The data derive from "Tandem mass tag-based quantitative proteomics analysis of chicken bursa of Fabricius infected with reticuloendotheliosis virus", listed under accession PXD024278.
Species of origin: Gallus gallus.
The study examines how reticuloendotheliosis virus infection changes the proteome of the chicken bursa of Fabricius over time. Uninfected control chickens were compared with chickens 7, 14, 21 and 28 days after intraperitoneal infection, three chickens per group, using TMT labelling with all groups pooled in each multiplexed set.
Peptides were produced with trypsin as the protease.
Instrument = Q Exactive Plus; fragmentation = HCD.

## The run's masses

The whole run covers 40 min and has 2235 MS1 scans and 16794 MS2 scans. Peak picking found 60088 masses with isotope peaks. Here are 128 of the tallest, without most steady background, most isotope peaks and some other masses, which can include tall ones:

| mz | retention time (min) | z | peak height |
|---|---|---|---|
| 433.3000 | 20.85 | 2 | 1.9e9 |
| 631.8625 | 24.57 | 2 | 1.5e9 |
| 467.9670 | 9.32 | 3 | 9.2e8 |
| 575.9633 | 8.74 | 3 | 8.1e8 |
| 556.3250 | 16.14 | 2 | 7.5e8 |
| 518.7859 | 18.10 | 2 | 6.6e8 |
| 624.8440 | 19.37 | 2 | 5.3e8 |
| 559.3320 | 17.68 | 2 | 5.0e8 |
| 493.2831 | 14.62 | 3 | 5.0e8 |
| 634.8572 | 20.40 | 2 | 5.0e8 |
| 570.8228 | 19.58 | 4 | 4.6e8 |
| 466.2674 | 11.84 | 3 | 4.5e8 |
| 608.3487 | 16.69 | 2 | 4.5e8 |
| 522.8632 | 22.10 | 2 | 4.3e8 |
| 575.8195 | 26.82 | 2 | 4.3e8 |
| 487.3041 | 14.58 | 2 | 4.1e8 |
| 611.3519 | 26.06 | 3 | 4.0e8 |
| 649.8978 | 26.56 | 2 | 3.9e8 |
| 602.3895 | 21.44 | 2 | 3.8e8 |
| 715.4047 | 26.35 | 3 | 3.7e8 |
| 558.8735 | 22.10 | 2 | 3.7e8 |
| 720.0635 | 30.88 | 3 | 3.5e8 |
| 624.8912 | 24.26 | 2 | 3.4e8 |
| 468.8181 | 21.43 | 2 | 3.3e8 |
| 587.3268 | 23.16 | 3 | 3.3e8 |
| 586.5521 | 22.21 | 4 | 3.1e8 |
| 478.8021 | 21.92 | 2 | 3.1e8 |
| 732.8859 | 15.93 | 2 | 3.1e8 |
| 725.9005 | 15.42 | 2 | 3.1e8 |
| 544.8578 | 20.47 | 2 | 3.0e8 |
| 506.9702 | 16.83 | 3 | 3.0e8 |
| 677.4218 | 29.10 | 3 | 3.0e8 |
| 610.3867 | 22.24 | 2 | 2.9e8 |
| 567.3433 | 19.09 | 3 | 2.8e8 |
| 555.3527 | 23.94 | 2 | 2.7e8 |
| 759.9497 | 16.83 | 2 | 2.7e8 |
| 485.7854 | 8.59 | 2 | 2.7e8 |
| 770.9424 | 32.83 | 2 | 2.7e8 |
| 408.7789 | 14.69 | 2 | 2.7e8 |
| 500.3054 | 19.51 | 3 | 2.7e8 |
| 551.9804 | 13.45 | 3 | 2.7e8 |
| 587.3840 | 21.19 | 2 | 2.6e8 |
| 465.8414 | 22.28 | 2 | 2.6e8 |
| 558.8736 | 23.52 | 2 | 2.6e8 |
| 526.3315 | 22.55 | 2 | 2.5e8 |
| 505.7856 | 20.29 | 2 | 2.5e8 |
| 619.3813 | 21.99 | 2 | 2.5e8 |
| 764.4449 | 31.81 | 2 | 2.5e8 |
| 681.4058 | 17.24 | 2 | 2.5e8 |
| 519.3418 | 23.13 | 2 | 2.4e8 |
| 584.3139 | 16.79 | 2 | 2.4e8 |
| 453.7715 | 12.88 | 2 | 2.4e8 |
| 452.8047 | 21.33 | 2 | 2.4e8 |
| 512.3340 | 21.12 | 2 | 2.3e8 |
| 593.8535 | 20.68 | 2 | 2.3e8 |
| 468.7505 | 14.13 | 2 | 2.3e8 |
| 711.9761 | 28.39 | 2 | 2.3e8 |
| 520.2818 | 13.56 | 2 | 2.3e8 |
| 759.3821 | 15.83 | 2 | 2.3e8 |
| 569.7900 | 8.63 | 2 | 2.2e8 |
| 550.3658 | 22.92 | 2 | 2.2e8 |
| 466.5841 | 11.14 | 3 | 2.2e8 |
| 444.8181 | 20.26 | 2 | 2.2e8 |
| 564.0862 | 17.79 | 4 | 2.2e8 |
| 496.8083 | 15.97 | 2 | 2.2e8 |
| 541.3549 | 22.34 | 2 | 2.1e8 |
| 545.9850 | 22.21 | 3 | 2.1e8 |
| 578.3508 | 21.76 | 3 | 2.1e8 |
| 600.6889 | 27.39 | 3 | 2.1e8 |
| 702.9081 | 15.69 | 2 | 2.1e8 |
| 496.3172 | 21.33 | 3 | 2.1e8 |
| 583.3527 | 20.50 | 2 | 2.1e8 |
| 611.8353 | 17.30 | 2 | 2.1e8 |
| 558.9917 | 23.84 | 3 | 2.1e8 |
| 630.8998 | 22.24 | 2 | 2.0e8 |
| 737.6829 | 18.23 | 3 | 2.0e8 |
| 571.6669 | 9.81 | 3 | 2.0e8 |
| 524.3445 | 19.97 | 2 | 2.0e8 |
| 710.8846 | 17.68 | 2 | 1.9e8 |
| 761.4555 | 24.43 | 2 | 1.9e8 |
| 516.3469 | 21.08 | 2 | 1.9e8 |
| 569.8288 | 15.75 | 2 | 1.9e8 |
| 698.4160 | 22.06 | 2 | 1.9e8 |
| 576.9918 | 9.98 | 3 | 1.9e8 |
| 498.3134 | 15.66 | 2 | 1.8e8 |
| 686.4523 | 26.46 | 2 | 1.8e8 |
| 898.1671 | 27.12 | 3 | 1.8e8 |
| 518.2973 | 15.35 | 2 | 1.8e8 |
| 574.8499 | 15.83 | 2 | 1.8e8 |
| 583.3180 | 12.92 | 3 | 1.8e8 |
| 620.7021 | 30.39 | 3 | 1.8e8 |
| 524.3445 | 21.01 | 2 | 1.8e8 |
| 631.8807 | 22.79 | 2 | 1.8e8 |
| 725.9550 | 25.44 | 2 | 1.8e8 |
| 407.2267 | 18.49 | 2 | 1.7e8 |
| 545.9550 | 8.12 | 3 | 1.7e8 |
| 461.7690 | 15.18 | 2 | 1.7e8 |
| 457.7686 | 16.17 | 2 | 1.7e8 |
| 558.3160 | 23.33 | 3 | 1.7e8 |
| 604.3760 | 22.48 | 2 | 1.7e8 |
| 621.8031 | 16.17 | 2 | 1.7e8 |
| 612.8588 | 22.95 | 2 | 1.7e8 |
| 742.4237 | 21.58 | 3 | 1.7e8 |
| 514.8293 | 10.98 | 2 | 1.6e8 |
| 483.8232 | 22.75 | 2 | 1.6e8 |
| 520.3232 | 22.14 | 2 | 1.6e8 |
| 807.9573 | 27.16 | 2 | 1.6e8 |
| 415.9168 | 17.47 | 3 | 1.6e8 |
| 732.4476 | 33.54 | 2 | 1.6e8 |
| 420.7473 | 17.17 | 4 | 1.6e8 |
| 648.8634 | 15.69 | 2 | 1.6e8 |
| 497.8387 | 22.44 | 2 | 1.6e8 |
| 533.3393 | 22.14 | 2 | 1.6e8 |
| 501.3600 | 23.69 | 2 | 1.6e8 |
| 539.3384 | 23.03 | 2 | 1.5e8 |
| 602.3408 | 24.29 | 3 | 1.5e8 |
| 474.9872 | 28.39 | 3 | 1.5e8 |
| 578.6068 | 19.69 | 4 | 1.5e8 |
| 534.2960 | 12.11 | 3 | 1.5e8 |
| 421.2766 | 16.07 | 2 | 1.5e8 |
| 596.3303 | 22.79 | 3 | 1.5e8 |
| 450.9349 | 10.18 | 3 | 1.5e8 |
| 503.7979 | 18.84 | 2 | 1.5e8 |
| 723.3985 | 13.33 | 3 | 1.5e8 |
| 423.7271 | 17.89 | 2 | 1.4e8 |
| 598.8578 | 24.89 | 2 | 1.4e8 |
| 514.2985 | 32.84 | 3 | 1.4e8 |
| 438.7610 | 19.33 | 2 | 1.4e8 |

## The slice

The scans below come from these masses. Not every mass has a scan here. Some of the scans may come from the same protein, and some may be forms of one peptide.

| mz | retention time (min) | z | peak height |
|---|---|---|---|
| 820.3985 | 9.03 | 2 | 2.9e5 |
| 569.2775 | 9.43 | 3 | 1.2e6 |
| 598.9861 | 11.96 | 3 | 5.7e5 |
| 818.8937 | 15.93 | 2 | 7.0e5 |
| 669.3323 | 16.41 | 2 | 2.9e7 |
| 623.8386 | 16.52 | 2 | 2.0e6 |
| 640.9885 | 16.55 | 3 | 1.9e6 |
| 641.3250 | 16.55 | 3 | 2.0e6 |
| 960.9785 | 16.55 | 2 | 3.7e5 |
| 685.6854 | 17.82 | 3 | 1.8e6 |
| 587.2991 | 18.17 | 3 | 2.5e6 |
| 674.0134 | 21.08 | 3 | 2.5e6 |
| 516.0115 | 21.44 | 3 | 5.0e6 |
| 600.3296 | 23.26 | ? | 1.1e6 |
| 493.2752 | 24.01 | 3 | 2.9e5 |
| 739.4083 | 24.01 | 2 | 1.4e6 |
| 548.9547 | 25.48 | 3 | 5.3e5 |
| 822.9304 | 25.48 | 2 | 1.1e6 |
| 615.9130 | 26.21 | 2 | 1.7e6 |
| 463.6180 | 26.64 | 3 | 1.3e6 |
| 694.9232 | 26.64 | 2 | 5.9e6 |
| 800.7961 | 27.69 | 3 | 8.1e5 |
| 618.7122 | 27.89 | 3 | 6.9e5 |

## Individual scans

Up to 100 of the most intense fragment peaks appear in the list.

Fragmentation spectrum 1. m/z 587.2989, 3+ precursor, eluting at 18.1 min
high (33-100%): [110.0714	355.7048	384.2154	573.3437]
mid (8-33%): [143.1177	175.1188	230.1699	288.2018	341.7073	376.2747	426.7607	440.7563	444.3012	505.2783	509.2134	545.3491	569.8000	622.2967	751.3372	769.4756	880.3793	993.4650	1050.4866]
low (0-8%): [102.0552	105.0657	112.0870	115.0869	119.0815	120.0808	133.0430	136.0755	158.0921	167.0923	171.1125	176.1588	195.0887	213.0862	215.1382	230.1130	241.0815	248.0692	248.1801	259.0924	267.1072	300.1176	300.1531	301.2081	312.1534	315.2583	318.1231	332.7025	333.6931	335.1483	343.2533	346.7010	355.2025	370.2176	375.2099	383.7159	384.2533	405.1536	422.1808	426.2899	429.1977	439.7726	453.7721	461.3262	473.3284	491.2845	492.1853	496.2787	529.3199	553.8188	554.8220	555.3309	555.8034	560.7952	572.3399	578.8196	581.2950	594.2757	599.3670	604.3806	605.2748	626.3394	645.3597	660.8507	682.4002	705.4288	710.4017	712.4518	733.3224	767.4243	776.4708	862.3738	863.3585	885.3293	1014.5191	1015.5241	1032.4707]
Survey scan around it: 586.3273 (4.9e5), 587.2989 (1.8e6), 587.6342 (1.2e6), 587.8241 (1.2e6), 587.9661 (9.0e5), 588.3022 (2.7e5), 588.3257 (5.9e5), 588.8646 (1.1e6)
Best match: [+229.1629]-LTEHGLEEISSC[+57.0215]R - 99%
From: RNA/RNP complex-1-interacting phosphatase (STAMBP, A0A8V0ZF72)
Ions assigned:
- y1, 175.1188
- y2, 335.1483
- y3, 422.1808
- y4, 509.2134
- y5, 622.2967
- y6, 751.3372
- y7, 880.3793
- y8, 993.4650
- y9, 1050.4866
- y10²⁺, 594.2757
- b1, 343.2533
- b2, 444.3012
- b3, 573.3437
- b4, 710.4017
- b4²⁺, 355.7048
- b5, 767.4243
- b5²⁺, 384.2154
- b6²⁺, 440.7563
- b7²⁺, 505.2783
- b8²⁺, 569.8000
- b9²⁺, 626.3394
- y1-NH3, 158.0921
- y2-NH3, 318.1231
- y3-NH3, 405.1536
- y4-NH3, 492.1853
- y5-NH3, 605.2748
- y6-H2O, 733.3224
- y7-H2O, 862.3738
- y7-NH3, 863.3585
- y9-H2O, 1032.4707
- b2-H2O, 426.2899
- b3-H2O, 555.3309
- b4-H2O²⁺, 346.7010
- b5-H2O²⁺, 375.2099
- b8-H2O²⁺, 560.7952
- b10-H2O²⁺, 660.8507
- a1, 315.2583
- a3, 545.3491
- prec-H2O³⁺, 581.2950
- int GL-CO, 143.1177
- int HG-CO, 167.0923
- int GL, 171.1125
- int HG, 195.0887
- int EE-H2O, 241.0815
- int SC[+57.0215], 248.0692
- int EE, 259.0924
- int EH, 267.1072
- int GLE, 300.1531
- int GLEE, 429.1977
- imm(E), 102.0552
- imm(H), 110.0714
- imm(R-NH3), 112.0870
- imm(C(cam)), 133.0430
- intact tag, 230.1699

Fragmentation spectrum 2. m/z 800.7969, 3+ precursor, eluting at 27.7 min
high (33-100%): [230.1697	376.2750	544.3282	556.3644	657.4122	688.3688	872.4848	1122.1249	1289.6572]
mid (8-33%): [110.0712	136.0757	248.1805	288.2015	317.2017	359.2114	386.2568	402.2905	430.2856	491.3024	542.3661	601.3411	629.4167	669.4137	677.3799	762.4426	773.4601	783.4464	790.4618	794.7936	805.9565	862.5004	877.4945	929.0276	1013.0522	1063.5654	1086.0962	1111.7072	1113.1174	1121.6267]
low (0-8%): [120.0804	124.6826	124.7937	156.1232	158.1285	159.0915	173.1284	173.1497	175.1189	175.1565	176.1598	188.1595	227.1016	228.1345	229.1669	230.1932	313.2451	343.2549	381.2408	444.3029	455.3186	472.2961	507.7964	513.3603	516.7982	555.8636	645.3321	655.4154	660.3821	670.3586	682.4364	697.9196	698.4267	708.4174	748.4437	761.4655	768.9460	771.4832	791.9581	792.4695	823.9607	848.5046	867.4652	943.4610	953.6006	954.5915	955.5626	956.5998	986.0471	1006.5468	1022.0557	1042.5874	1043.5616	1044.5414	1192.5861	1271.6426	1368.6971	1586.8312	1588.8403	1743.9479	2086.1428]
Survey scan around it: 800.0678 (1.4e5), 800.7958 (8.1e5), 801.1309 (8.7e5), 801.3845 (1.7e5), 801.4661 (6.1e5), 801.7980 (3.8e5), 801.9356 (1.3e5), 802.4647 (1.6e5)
Best match: [+229.1629]-SINLPK[+229.1629]PEGESLWDK[+229.1629] - 99%
From: Phosphorylase b kinase regulatory subunit (PHKB, A0A8V0ZRS6)
Ions assigned:
- y1, 376.2750
- y2, 491.3024
- y3, 677.3799
- y4, 790.4618
- y5, 877.4945
- y6, 1006.5468
- y7, 1063.5654
- y9, 1289.6572
- y9²⁺, 645.3321
- y10²⁺, 823.9607
- y11, 1743.9479
- y11²⁺, 872.4848
- y12²⁺, 929.0276
- y13²⁺, 986.0471
- y14²⁺, 1042.5874
- b1, 317.2017
- b2, 430.2856
- b3, 544.3282
- b4, 657.4122
- b6²⁺, 556.3644
- b8²⁺, 669.4137
- b9²⁺, 697.9196
- b10²⁺, 762.4426
- b11²⁺, 805.9565
- b12²⁺, 862.5004
- b14²⁺, 1013.0522
- y9-H2O, 1271.6426
- a2, 402.2905
- a4, 629.4167
- prec-H2O³⁺, 794.7936
- int PE, 227.1016
- int IN, 228.1345
- int PK[+229.1629], 455.3186
- imm(W), 159.0915
- intact tag, 230.1697
- b9²⁺ iso1, 698.4267

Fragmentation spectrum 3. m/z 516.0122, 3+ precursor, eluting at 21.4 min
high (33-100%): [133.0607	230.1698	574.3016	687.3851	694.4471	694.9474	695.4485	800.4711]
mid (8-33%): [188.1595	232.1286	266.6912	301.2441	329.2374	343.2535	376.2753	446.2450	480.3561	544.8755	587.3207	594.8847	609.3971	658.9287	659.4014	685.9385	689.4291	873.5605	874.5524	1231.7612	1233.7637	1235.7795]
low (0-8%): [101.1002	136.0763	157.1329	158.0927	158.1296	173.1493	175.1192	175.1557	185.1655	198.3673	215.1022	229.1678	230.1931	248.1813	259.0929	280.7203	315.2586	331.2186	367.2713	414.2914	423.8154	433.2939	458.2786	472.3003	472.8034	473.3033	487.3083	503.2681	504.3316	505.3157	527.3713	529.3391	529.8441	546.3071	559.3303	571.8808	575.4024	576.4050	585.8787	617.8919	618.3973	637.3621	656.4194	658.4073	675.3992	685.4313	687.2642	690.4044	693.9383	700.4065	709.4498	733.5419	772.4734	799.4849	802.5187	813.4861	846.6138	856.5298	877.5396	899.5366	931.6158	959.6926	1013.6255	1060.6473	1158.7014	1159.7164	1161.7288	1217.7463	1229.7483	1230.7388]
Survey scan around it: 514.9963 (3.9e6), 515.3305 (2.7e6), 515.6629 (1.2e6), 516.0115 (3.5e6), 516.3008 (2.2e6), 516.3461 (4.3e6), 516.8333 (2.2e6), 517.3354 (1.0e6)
Best match: [+229.1629]-VEEIIK[+229.1629]K[+229.1629] - 45%; [+229.1629]-VEELLK[+229.1629]K[+229.1629] - 45%
The I/L forms fit the peaks equally well.
From: Protein phosphatase 1A (PPM1A, A0A8V0YY86)
Ions assigned under the best match:
- y1, 376.2753
- y2, 733.5419
- y2²⁺, 367.2713
- y3, 846.6138
- y3²⁺, 423.8154
- y4, 959.6926
- y4²⁺, 480.3561
- y5²⁺, 544.8755
- y6²⁺, 609.3971
- b1, 329.2374
- b2, 458.2786
- b3, 587.3207
- b4, 700.4065
- b5, 813.4861
- b6²⁺, 585.8787
- a1, 301.2441
- a3, 559.3303
- intact tag, 230.1698

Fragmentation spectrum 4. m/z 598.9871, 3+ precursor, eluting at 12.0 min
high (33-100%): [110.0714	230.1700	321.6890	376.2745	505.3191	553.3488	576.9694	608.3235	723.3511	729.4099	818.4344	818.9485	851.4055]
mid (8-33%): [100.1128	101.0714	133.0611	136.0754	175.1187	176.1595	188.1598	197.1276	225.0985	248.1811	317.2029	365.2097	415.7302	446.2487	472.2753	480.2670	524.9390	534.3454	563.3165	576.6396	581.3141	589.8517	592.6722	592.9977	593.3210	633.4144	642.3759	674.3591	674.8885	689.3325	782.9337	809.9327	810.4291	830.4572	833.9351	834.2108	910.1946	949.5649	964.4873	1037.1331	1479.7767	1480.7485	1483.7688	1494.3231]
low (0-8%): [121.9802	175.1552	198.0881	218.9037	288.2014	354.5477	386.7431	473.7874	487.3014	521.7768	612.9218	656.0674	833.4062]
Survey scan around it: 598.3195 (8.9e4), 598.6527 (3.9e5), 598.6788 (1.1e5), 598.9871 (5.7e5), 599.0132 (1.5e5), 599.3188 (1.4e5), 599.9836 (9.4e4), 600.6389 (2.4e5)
Best match: [+229.1629]-SYQN[+0.9840]QITSHEK[+229.1629] as its M+1 isotope - 90%
From: MIA SH3 domain ER export factor 2 (MIA2, A0A8V0XYE4)
Ions assigned:
- y1, 376.2745
- y2, 505.3191
- y3, 642.3759
- y3²⁺, 321.6890
- y4, 729.4099
- y4²⁺, 365.2097
- y5, 830.4572
- y5²⁺, 415.7302
- y6²⁺, 472.2753
- b1, 317.2029
- b2, 480.2670
- b3, 608.3235
- b4, 723.3511
- b5, 851.4055
- b6, 964.4873
- y2-H2O, 487.3014
- b5-H2O, 833.4062
- int SH, 225.0985
- imm(Q), 101.0714
- imm(H), 110.0714
- imm(Y), 136.0754
- intact tag, 230.1700

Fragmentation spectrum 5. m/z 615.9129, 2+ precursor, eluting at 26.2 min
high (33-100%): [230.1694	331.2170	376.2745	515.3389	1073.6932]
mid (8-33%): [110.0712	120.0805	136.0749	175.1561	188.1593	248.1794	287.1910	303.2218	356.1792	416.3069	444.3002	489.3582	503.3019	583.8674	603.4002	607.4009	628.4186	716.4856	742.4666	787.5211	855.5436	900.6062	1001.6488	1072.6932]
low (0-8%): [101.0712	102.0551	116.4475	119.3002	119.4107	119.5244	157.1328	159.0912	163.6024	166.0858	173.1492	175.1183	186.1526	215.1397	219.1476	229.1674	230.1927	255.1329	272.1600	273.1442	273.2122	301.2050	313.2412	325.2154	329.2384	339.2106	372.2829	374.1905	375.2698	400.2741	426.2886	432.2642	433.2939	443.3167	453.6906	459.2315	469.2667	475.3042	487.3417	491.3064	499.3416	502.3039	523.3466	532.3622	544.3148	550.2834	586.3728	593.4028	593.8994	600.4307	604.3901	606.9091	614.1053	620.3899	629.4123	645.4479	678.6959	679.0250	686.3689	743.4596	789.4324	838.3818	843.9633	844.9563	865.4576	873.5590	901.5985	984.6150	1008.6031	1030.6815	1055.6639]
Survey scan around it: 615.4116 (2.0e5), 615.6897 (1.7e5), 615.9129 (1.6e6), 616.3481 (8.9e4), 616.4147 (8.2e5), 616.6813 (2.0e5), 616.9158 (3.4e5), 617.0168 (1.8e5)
Best match: [+229.1629]-TIALNLK[+229.1629] - 99%
From: General transcription factor IIH subunit 1 (GTF2H1, A0A8V1A588)
Ions assigned:
- y1, 376.2745
- y2, 489.3582
- y3, 603.4002
- y4, 716.4856
- y5, 787.5211
- y6, 900.6062
- b1, 331.2170
- b2, 444.3002
- b3, 515.3389
- b4, 628.4186
- b5, 742.4666
- b6, 855.5436
- y3-NH3, 586.3728
- b2-H2O, 426.2886
- a1, 303.2218
- a2, 416.3069
- a3, 487.3417
- a4, 600.4307
- prec-H2O²⁺, 606.9091
- prec-NH3²⁺, 607.4009
- intact tag, 230.1694

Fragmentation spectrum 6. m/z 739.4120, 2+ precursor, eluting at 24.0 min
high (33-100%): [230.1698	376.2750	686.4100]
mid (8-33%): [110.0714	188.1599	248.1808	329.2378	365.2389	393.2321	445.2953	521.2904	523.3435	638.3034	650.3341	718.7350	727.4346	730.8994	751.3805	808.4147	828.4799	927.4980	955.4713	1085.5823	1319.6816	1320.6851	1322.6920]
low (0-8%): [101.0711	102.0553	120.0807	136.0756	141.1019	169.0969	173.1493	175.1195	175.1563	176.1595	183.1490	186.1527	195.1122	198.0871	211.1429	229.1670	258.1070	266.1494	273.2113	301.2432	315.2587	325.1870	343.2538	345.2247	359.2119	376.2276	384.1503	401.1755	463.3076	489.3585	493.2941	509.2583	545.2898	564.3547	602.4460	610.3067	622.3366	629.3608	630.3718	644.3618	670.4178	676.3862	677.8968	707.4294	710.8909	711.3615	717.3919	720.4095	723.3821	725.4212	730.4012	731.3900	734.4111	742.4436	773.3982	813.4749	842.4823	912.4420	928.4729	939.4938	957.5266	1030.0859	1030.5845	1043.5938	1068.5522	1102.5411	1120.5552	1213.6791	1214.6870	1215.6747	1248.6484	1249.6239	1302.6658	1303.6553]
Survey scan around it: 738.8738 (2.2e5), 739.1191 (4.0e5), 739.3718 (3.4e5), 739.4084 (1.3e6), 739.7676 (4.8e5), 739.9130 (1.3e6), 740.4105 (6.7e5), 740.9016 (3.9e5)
Best match: [+229.1629]-YQETGFFK[+229.1629] - 90%
From: RNA/RNP complex-1-interacting phosphatase (STAMBP, A0A8V0ZF72)
Ions assigned:
- y1, 376.2750
- y2, 523.3435
- y3, 670.4178
- y4, 727.4346
- y5, 828.4799
- y6, 957.5266
- y7, 1085.5823
- b1, 393.2321
- b2, 521.2904
- b3, 650.3341
- b4, 751.3805
- b6, 955.4713
- b7, 1102.5411
- y7-NH3, 1068.5522
- a1, 365.2389
- a2, 493.2941
- a3, 622.3366
- a4, 723.3821
- prec-H2O²⁺, 730.4012
- prec-NH3²⁺, 730.8994
- imm(Q), 101.0711
- imm(E), 102.0553
- imm(F), 120.0807
- imm(Y), 136.0756
- intact tag, 230.1698

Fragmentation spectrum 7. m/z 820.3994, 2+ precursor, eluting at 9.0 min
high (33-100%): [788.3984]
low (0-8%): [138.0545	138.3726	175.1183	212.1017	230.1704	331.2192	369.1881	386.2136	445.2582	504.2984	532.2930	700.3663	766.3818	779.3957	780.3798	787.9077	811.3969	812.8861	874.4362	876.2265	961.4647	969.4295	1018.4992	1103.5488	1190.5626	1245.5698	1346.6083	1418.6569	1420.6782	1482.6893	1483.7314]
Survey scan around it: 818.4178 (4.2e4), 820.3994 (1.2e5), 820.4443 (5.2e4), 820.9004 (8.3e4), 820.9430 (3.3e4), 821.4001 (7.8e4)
Best match: [+229.1629]-TNSM[+15.9949]SSSGLGSPNR - 90%
From: CCR4-NOT transcription complex subunit 2 (CNOT2, Q5ZKI3)
Ions assigned:
- y1, 175.1183
- y3, 386.2136
- y7, 700.3663
- y9, 874.4362
- y10, 961.4647
- b1, 331.2192
- b2, 445.2582
- b3, 532.2930
- y3-NH3, 369.1881
- y13-CH4SO, 1245.5698
- b10-CH4SO, 1103.5488
- a3, 504.2984
- prec-CH4SO²⁺, 788.3984
- prec-H2O²⁺, 811.3969
- intact tag, 230.1704

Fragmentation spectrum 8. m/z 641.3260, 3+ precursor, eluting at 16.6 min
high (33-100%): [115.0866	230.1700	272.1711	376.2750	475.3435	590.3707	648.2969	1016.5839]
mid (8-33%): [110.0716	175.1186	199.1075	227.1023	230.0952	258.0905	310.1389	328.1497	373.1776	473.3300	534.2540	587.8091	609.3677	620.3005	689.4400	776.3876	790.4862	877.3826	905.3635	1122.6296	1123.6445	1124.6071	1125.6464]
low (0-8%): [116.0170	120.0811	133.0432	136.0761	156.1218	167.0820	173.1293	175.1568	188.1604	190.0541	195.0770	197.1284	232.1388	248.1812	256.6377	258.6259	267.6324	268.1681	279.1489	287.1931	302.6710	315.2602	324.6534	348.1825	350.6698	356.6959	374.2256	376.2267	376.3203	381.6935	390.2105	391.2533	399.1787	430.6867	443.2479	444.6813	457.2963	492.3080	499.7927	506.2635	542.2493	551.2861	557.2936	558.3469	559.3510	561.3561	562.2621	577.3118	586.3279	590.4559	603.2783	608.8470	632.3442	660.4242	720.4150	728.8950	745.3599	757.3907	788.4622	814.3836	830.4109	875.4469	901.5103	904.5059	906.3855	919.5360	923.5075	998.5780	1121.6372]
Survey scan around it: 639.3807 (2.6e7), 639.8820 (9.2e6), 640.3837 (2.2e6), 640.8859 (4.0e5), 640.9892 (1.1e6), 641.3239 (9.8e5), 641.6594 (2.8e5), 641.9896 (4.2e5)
Best match: [+229.1629]-GSC[+57.0215]NPC[+57.0215]PETVDVK[+229.1629] as its M+1 isotope - 99%
From: Nuclear transcription factor, X-box binding like 1 (NFXL1, E1C027)
Ions assigned:
- y1, 376.2750
- y2, 475.3435
- y3, 590.3707
- y4, 689.4400
- y5, 790.4862
- y6, 919.5360
- y7, 1016.5839
- b1, 287.1931
- b2, 374.2256
- b3, 534.2540
- b4, 648.2969
- y6-H2O, 901.5103
- y7-H2O, 998.5780
- y7-H2O²⁺, 499.7927
- a3, 506.2635
- a4, 620.3005
- int PET-H2O, 310.1389
- int PET, 328.1497
- int PETVD, 542.2493
- imm(C(cam)), 133.0432
- intact tag, 230.1700

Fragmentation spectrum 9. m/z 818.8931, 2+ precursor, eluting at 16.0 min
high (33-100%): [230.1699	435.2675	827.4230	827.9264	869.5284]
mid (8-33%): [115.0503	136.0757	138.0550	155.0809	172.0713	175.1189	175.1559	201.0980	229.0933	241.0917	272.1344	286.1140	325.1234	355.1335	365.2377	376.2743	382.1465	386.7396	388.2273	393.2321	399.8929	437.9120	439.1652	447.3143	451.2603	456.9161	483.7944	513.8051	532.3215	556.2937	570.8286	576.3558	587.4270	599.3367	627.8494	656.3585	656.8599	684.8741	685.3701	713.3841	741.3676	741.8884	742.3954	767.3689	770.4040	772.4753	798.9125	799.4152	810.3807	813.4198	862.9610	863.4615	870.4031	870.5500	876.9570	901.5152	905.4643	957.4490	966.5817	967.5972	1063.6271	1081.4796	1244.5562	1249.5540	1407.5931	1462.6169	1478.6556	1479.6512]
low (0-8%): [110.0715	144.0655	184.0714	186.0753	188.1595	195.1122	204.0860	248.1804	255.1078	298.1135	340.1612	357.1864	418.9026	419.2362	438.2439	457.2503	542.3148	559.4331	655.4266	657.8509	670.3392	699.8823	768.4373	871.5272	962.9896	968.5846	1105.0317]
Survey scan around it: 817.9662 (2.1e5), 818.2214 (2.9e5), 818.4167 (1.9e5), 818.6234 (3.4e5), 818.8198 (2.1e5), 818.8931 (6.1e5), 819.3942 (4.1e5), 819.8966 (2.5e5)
Best match: [+229.1629]-YYNAESYEVNR - 90%
From: ATP-binding cassette sub-family B member 6 (ABCB6, A0A8V0ZQQ4)
Ions assigned:
- y1, 175.1189
- y3, 388.2273
- y6, 767.3689
- y9, 1081.4796
- y10, 1244.5562
- b1, 393.2321
- b2, 556.2937
- b3, 670.3392
- b4, 741.3676
- b5, 870.4031
- b6, 957.4490
- b8, 1249.5540
- y2-NH3, 272.1344
- a1, 365.2377
- a4, 713.3841
- prec-NH3²⁺, 810.3807
- imm(Y), 136.0757
- intact tag, 230.1699

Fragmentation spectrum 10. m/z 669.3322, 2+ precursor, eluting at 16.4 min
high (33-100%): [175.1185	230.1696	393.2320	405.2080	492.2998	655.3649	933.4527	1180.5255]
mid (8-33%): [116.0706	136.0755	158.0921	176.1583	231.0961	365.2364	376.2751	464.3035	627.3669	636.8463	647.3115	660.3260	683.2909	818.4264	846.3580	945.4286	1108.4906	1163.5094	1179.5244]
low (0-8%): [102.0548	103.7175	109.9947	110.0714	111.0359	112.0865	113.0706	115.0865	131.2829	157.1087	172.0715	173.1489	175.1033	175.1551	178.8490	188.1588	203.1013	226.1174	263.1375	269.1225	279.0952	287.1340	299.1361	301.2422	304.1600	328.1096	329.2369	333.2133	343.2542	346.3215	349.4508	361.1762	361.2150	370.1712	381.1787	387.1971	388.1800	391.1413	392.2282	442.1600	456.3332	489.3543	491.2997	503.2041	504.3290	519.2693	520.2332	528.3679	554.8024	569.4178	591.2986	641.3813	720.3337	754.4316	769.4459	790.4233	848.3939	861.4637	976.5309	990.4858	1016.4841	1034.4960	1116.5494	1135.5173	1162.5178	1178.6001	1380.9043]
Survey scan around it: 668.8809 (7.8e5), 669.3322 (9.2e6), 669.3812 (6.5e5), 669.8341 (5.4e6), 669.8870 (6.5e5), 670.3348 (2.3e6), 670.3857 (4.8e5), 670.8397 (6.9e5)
Best match: [+229.1629]-YVYYDTER - 99%
From: Eukaryotic translation initiation factor 3 subunit F (EIF3F, A0A8V0ZBR5)
Ions assigned:
- y1, 175.1185
- y2, 304.1600
- y3, 405.2080
- y4, 520.2332
- y5, 683.2909
- y6, 846.3580
- y7, 945.4286
- b1, 393.2320
- b2, 492.2998
- b3, 655.3649
- b4, 818.4264
- b5, 933.4527
- b6, 1034.4960
- y1-H2O, 157.1087
- y1-NH3, 158.0921
- y2-NH3, 287.1340
- y3-H2O, 387.1971
- y3-NH3, 388.1800
- y4-NH3, 503.2041
- b6-H2O, 1016.4841
- a1, 365.2364
- a2, 464.3035
- a3, 627.3669
- prec-H2O²⁺, 660.3260
- int TE-CO, 203.1013
- int TE, 231.0961
- int VY, 263.1375
- int YD, 279.0952
- int YYD, 442.1600
- imm(E), 102.0548
- imm(R-NH3), 112.0865
- imm(Y), 136.0755
- intact tag, 230.1696

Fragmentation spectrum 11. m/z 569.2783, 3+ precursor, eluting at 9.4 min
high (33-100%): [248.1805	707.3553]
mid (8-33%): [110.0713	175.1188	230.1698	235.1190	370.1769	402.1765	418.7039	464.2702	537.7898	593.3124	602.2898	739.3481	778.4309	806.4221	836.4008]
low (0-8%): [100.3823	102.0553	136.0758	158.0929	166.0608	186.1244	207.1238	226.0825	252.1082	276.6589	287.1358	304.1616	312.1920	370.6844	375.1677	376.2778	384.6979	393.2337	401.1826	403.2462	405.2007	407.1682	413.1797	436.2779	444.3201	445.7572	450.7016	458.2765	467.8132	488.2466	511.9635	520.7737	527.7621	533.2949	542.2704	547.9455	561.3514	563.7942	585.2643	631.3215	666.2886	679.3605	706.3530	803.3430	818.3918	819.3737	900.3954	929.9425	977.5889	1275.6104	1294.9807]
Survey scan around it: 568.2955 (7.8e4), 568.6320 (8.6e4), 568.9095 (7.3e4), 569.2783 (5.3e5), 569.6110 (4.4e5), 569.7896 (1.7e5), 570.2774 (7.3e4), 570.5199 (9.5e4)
Best match: [+229.1629]-YAENVPHNM[+15.9949]TER - 99%
From: General transcription factor IIH subunit 1 (GTF2H1, A0A8V1A588)
Ions assigned:
- y1, 175.1188
- y2, 304.1616
- y5, 666.2886
- y6, 803.3430
- y6²⁺, 402.1765
- y7, 900.3954
- y7²⁺, 450.7016
- b1, 393.2337
- b2, 464.2702
- b3, 593.3124
- b4, 707.3553
- b5, 806.4221
- b7²⁺, 520.7737
- y1-NH3, 158.0929
- y2-NH3, 287.1358
- y4-CH4SO, 488.2466
- y5-CH4SO, 602.2898
- y6-CH4SO, 739.3481
- y6-CH4SO²⁺, 370.1769
- y7-CH4SO, 836.4008
- y7-CH4SO²⁺, 418.7039
- a2, 436.2779
- a4, 679.3605
- a5, 778.4309
- prec-CH4SO³⁺, 547.9455
- imm(E), 102.0553
- imm(H), 110.0713
- imm(Y), 136.0758
- intact tag, 230.1698

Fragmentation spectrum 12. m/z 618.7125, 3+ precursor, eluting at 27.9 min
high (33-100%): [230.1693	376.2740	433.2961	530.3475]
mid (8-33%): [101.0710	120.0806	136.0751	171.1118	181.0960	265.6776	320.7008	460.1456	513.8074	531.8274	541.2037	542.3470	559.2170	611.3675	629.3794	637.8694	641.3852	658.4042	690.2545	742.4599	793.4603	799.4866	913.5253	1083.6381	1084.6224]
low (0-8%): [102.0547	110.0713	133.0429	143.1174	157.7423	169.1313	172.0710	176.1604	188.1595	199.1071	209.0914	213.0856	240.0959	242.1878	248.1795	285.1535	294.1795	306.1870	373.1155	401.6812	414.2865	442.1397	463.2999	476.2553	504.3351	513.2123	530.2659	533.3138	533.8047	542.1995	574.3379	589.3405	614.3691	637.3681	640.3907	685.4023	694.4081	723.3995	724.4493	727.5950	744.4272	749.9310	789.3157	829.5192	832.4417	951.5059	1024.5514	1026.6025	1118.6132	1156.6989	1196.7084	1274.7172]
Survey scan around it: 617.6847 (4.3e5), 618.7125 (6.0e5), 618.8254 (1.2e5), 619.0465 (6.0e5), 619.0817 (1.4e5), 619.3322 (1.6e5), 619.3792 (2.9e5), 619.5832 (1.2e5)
Best match: [+229.1629]-ALQSIGNLGLQPGK[+229.1629] - 99%
From: RAS protein activator like 1 (RASAL1, A0A8V0X2V3)
Ions assigned:
- y1, 376.2740
- y2, 433.2961
- y3, 530.3475
- y3²⁺, 265.6776
- y4, 658.4042
- b2, 414.2865
- b3, 542.3470
- b4, 629.3794
- b5, 742.4599
- b6, 799.4866
- b7, 913.5253
- b8, 1026.6025
- b9, 1083.6381
- b10, 1196.7084
- y4-H2O, 640.3907
- y4-NH3, 641.3852
- b4-H2O, 611.3675
- b5-H2O, 724.4493
- int IG-CO, 143.1174
- int IG, 171.1118
- int GN, 172.0710
- int IGN, 285.1535
- imm(Q), 101.0710
- intact tag, 230.1693

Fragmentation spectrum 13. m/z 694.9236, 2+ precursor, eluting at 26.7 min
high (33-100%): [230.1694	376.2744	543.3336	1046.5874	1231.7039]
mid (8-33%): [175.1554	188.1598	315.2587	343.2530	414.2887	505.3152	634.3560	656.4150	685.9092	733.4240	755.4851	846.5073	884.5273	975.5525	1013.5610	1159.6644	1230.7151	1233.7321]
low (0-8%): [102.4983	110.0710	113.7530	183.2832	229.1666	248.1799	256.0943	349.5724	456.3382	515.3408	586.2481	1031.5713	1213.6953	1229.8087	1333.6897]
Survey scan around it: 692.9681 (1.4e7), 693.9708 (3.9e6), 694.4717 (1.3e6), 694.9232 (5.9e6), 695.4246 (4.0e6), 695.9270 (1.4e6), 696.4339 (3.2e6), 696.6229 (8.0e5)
Best match: [+229.1629]-IAELVEEK[+229.1629] - 99%
From: MIA SH3 domain ER export factor 2 (MIA2, A0A8V0XYE4)
Ions assigned:
- y1, 376.2744
- y2, 505.3152
- y3, 634.3560
- y4, 733.4240
- y5, 846.5073
- y6, 975.5525
- y7, 1046.5874
- b1, 343.2530
- b2, 414.2887
- b3, 543.3336
- b4, 656.4150
- b5, 755.4851
- b6, 884.5273
- b7, 1013.5610
- a1, 315.2587
- a3, 515.3408
- prec-H2O²⁺, 685.9092
- intact tag, 230.1694

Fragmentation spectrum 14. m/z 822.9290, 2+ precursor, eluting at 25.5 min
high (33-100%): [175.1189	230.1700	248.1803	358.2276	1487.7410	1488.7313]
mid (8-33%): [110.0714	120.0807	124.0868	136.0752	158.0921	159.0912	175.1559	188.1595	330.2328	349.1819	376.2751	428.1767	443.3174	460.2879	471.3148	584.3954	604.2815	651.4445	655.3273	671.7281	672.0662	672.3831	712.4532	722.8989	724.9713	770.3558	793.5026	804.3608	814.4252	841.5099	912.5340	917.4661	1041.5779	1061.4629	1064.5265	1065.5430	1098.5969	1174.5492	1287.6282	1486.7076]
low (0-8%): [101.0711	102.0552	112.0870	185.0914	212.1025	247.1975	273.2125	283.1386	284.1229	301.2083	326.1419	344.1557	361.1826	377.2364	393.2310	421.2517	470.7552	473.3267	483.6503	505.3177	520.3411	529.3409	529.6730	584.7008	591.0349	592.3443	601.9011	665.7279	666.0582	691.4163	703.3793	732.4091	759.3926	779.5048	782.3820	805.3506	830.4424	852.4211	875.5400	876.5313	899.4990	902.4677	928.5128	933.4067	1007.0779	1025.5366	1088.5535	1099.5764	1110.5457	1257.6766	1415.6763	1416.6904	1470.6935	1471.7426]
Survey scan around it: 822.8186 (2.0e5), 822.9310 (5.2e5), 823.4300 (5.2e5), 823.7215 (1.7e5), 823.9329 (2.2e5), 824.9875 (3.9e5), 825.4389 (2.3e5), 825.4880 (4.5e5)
Best match: [+229.1629]-QLLQEAEGWGER - 99%
From: MIA SH3 domain ER export factor 2 (MIA2, A0A8V0XYE4)
Ions assigned:
- y1, 175.1189
- y3, 361.1826
- y5, 604.2815
- y7, 804.3608
- y8, 933.4067
- y9, 1061.4629
- y10, 1174.5492
- y11, 1287.6282
- b1, 358.2276
- b2, 471.3148
- b3, 584.3954
- b4, 712.4532
- b6, 912.5340
- b7, 1041.5779
- b8, 1098.5969
- y1-NH3, 158.0921
- y3-NH3, 344.1557
- a1, 330.2328
- a2, 443.3174
- prec-NH3²⁺, 814.4252
- imm(Q), 101.0711
- imm(E), 102.0552
- imm(R-NH3), 112.0870
- imm(W), 159.0912
- intact tag, 230.1700

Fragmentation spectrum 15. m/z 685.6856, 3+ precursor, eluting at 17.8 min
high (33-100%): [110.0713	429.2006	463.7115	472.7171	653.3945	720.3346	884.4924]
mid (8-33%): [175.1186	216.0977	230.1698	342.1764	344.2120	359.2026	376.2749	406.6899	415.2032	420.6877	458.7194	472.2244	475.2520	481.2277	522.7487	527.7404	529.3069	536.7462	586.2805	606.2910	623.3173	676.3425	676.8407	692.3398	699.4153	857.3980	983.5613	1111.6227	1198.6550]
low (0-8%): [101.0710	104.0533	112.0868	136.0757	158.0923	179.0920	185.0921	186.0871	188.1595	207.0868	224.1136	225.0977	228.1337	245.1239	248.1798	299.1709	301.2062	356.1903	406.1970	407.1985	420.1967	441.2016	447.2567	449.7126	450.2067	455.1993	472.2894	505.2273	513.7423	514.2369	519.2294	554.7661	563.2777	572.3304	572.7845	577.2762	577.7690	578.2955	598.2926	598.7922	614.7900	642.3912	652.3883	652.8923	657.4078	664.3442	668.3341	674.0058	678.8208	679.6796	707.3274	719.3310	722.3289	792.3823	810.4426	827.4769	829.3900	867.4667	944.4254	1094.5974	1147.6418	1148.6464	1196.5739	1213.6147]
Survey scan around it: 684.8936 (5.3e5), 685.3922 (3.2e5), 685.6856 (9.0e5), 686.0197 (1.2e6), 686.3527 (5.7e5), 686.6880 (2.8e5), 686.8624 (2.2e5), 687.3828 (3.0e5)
Best match: [+229.1629]-NMMNHSQVGQGIGIPSR - 99%
From: CCR4-NOT transcription complex subunit 2 (CNOT2, Q5ZKI3)
Ions assigned:
- y1, 175.1186
- y3, 359.2026
- y4, 472.2894
- y5, 529.3069
- y6, 642.3912
- y7, 699.4153
- y8, 827.4769
- y9, 884.4924
- y10, 983.5613
- y11, 1111.6227
- y12, 1198.6550
- b1, 344.2120
- b2, 475.2520
- b3, 606.2910
- b4, 720.3346
- b5, 857.3980
- b5²⁺, 429.2006
- b6, 944.4254
- b6²⁺, 472.7171
- b7²⁺, 536.7462
- b8²⁺, 586.2805
- b9²⁺, 614.7900
- b10²⁺, 678.8208
- b11²⁺, 707.3274
- b13²⁺, 792.3823
- y1-NH3, 158.0923
- y2-NH3, 245.1239
- y3-NH3, 342.1764
- y4-NH3²⁺, 228.1337
- y8-NH3, 810.4426
- y9-NH3, 867.4667
- y11-NH3, 1094.5974
- b5-H2O²⁺, 420.1967
- b5-NH3²⁺, 420.6877
- b6-H2O²⁺, 463.7115
- b7-H2O²⁺, 527.7404
- b8-H2O²⁺, 577.2762
- b8-NH3²⁺, 577.7690
- a2, 447.2567
- a3, 578.2955
- a4, 692.3398
- prec-H2O³⁺, 679.6796
- int PS, 185.0921
- int GQ, 186.0871
- int HS-H2O, 207.0868
- int SQ, 216.0977
- int HS, 225.0977
- int QGI, 299.1709
- int GQGI, 356.1903
- imm(Q), 101.0710
- imm(M), 104.0533
- imm(H), 110.0713
- imm(R-NH3), 112.0868
- intact tag, 230.1698

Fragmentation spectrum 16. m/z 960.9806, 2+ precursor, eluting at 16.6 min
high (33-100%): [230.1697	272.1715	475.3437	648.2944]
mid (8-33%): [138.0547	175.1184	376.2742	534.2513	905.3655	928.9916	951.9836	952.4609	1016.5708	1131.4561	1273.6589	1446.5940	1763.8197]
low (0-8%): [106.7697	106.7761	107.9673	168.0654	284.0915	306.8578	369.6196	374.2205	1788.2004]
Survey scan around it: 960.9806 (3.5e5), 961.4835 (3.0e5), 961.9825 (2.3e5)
Best match: [+229.1629]-GSC[+57.0215]NPC[+57.0215]PETVDVK[+229.1629] - 99%
From: Nuclear transcription factor, X-box binding like 1 (NFXL1, E1C027)
Ions assigned:
- y1, 376.2742
- y2, 475.3437
- y7, 1016.5708
- y9, 1273.6589
- b2, 374.2205
- b3, 534.2513
- b4, 648.2944
- b6, 905.3655
- b8, 1131.4561
- b11, 1446.5940
- prec-H2O²⁺, 951.9836
- prec-NH3²⁺, 952.4609
- intact tag, 230.1697

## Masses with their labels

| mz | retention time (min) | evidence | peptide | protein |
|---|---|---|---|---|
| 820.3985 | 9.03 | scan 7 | [+229.1629]-TNSM[+15.9949]SSSGLGSPNR | CNOT2 |
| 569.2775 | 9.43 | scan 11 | [+229.1629]-YAENVPHNM[+15.9949]TER | GTF2H1 |
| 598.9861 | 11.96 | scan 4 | [+229.1629]-SYQN[+0.9840]QITSHEK[+229.1629] as its M+1 isotope | MIA2 |
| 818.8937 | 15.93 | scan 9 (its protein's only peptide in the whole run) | [+229.1629]-YYNAESYEVNR | ABCB6 (rests on one peptide) |
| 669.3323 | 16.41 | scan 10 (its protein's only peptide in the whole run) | [+229.1629]-YVYYDTER | EIF3F (rests on one peptide) |
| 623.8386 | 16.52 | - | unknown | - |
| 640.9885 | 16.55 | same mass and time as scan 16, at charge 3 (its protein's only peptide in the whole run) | [+229.1629]-GSC[+57.0215]NPC[+57.0215]PETVDVK[+229.1629] | NFXL1 (rests on one peptide) |
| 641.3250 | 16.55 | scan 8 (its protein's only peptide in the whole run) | [+229.1629]-GSC[+57.0215]NPC[+57.0215]PETVDVK[+229.1629] as its M+1 isotope | NFXL1 (rests on one peptide) |
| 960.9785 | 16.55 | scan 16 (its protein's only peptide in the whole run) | [+229.1629]-GSC[+57.0215]NPC[+57.0215]PETVDVK[+229.1629] | NFXL1 (rests on one peptide) |
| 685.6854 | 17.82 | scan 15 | [+229.1629]-NMMNHSQVGQGIGIPSR | CNOT2 |
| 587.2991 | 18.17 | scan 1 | [+229.1629]-LTEHGLEEISSC[+57.0215]R | STAMBP |
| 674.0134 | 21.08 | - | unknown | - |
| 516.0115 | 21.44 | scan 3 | [+229.1629]-VEEIIK[+229.1629]K[+229.1629] (I or L uncertain) | PPM1A |
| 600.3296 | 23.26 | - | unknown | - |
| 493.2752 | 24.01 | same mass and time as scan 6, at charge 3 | [+229.1629]-YQETGFFK[+229.1629] | STAMBP |
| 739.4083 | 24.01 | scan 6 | [+229.1629]-YQETGFFK[+229.1629] | STAMBP |
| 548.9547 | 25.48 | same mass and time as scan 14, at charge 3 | [+229.1629]-QLLQEAEGWGER | MIA2 |
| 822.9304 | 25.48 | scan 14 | [+229.1629]-QLLQEAEGWGER | MIA2 |
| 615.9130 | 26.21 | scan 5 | [+229.1629]-TIALNLK[+229.1629] | GTF2H1 |
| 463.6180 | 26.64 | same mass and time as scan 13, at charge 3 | [+229.1629]-IAELVEEK[+229.1629] | MIA2 |
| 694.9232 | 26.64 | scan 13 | [+229.1629]-IAELVEEK[+229.1629] | MIA2 |
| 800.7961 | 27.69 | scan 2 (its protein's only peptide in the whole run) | [+229.1629]-SINLPK[+229.1629]PEGESLWDK[+229.1629] | PHKB (rests on one peptide) |
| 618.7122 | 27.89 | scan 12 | [+229.1629]-ALQSIGNLGLQPGK[+229.1629] | RASAL1 |

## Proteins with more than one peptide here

- Scans 1 and 6: 2 peptides of RNA/RNP complex-1-interacting phosphatase (STAMBP, A0A8V0ZF72). These scans cover residues 695-715 of its 748 residues.
- Scans 4, 13 and 14: 3 peptides of MIA SH3 domain ER export factor 2 (MIA2, A0A8V0XYE4). These scans cover residues 668-675, 807-818 and 1032-1042 of its 1388 residues.
- Scans 5 and 11: 2 peptides of General transcription factor IIH subunit 1 (GTF2H1, A0A8V1A588). These scans cover residues 245-256 and 410-416 of its 587 residues.
- Scans 7 and 15: 2 peptides of CCR4-NOT transcription complex subunit 2 (CNOT2, Q5ZKI3). These scans cover residues 118-148 of its 520 residues.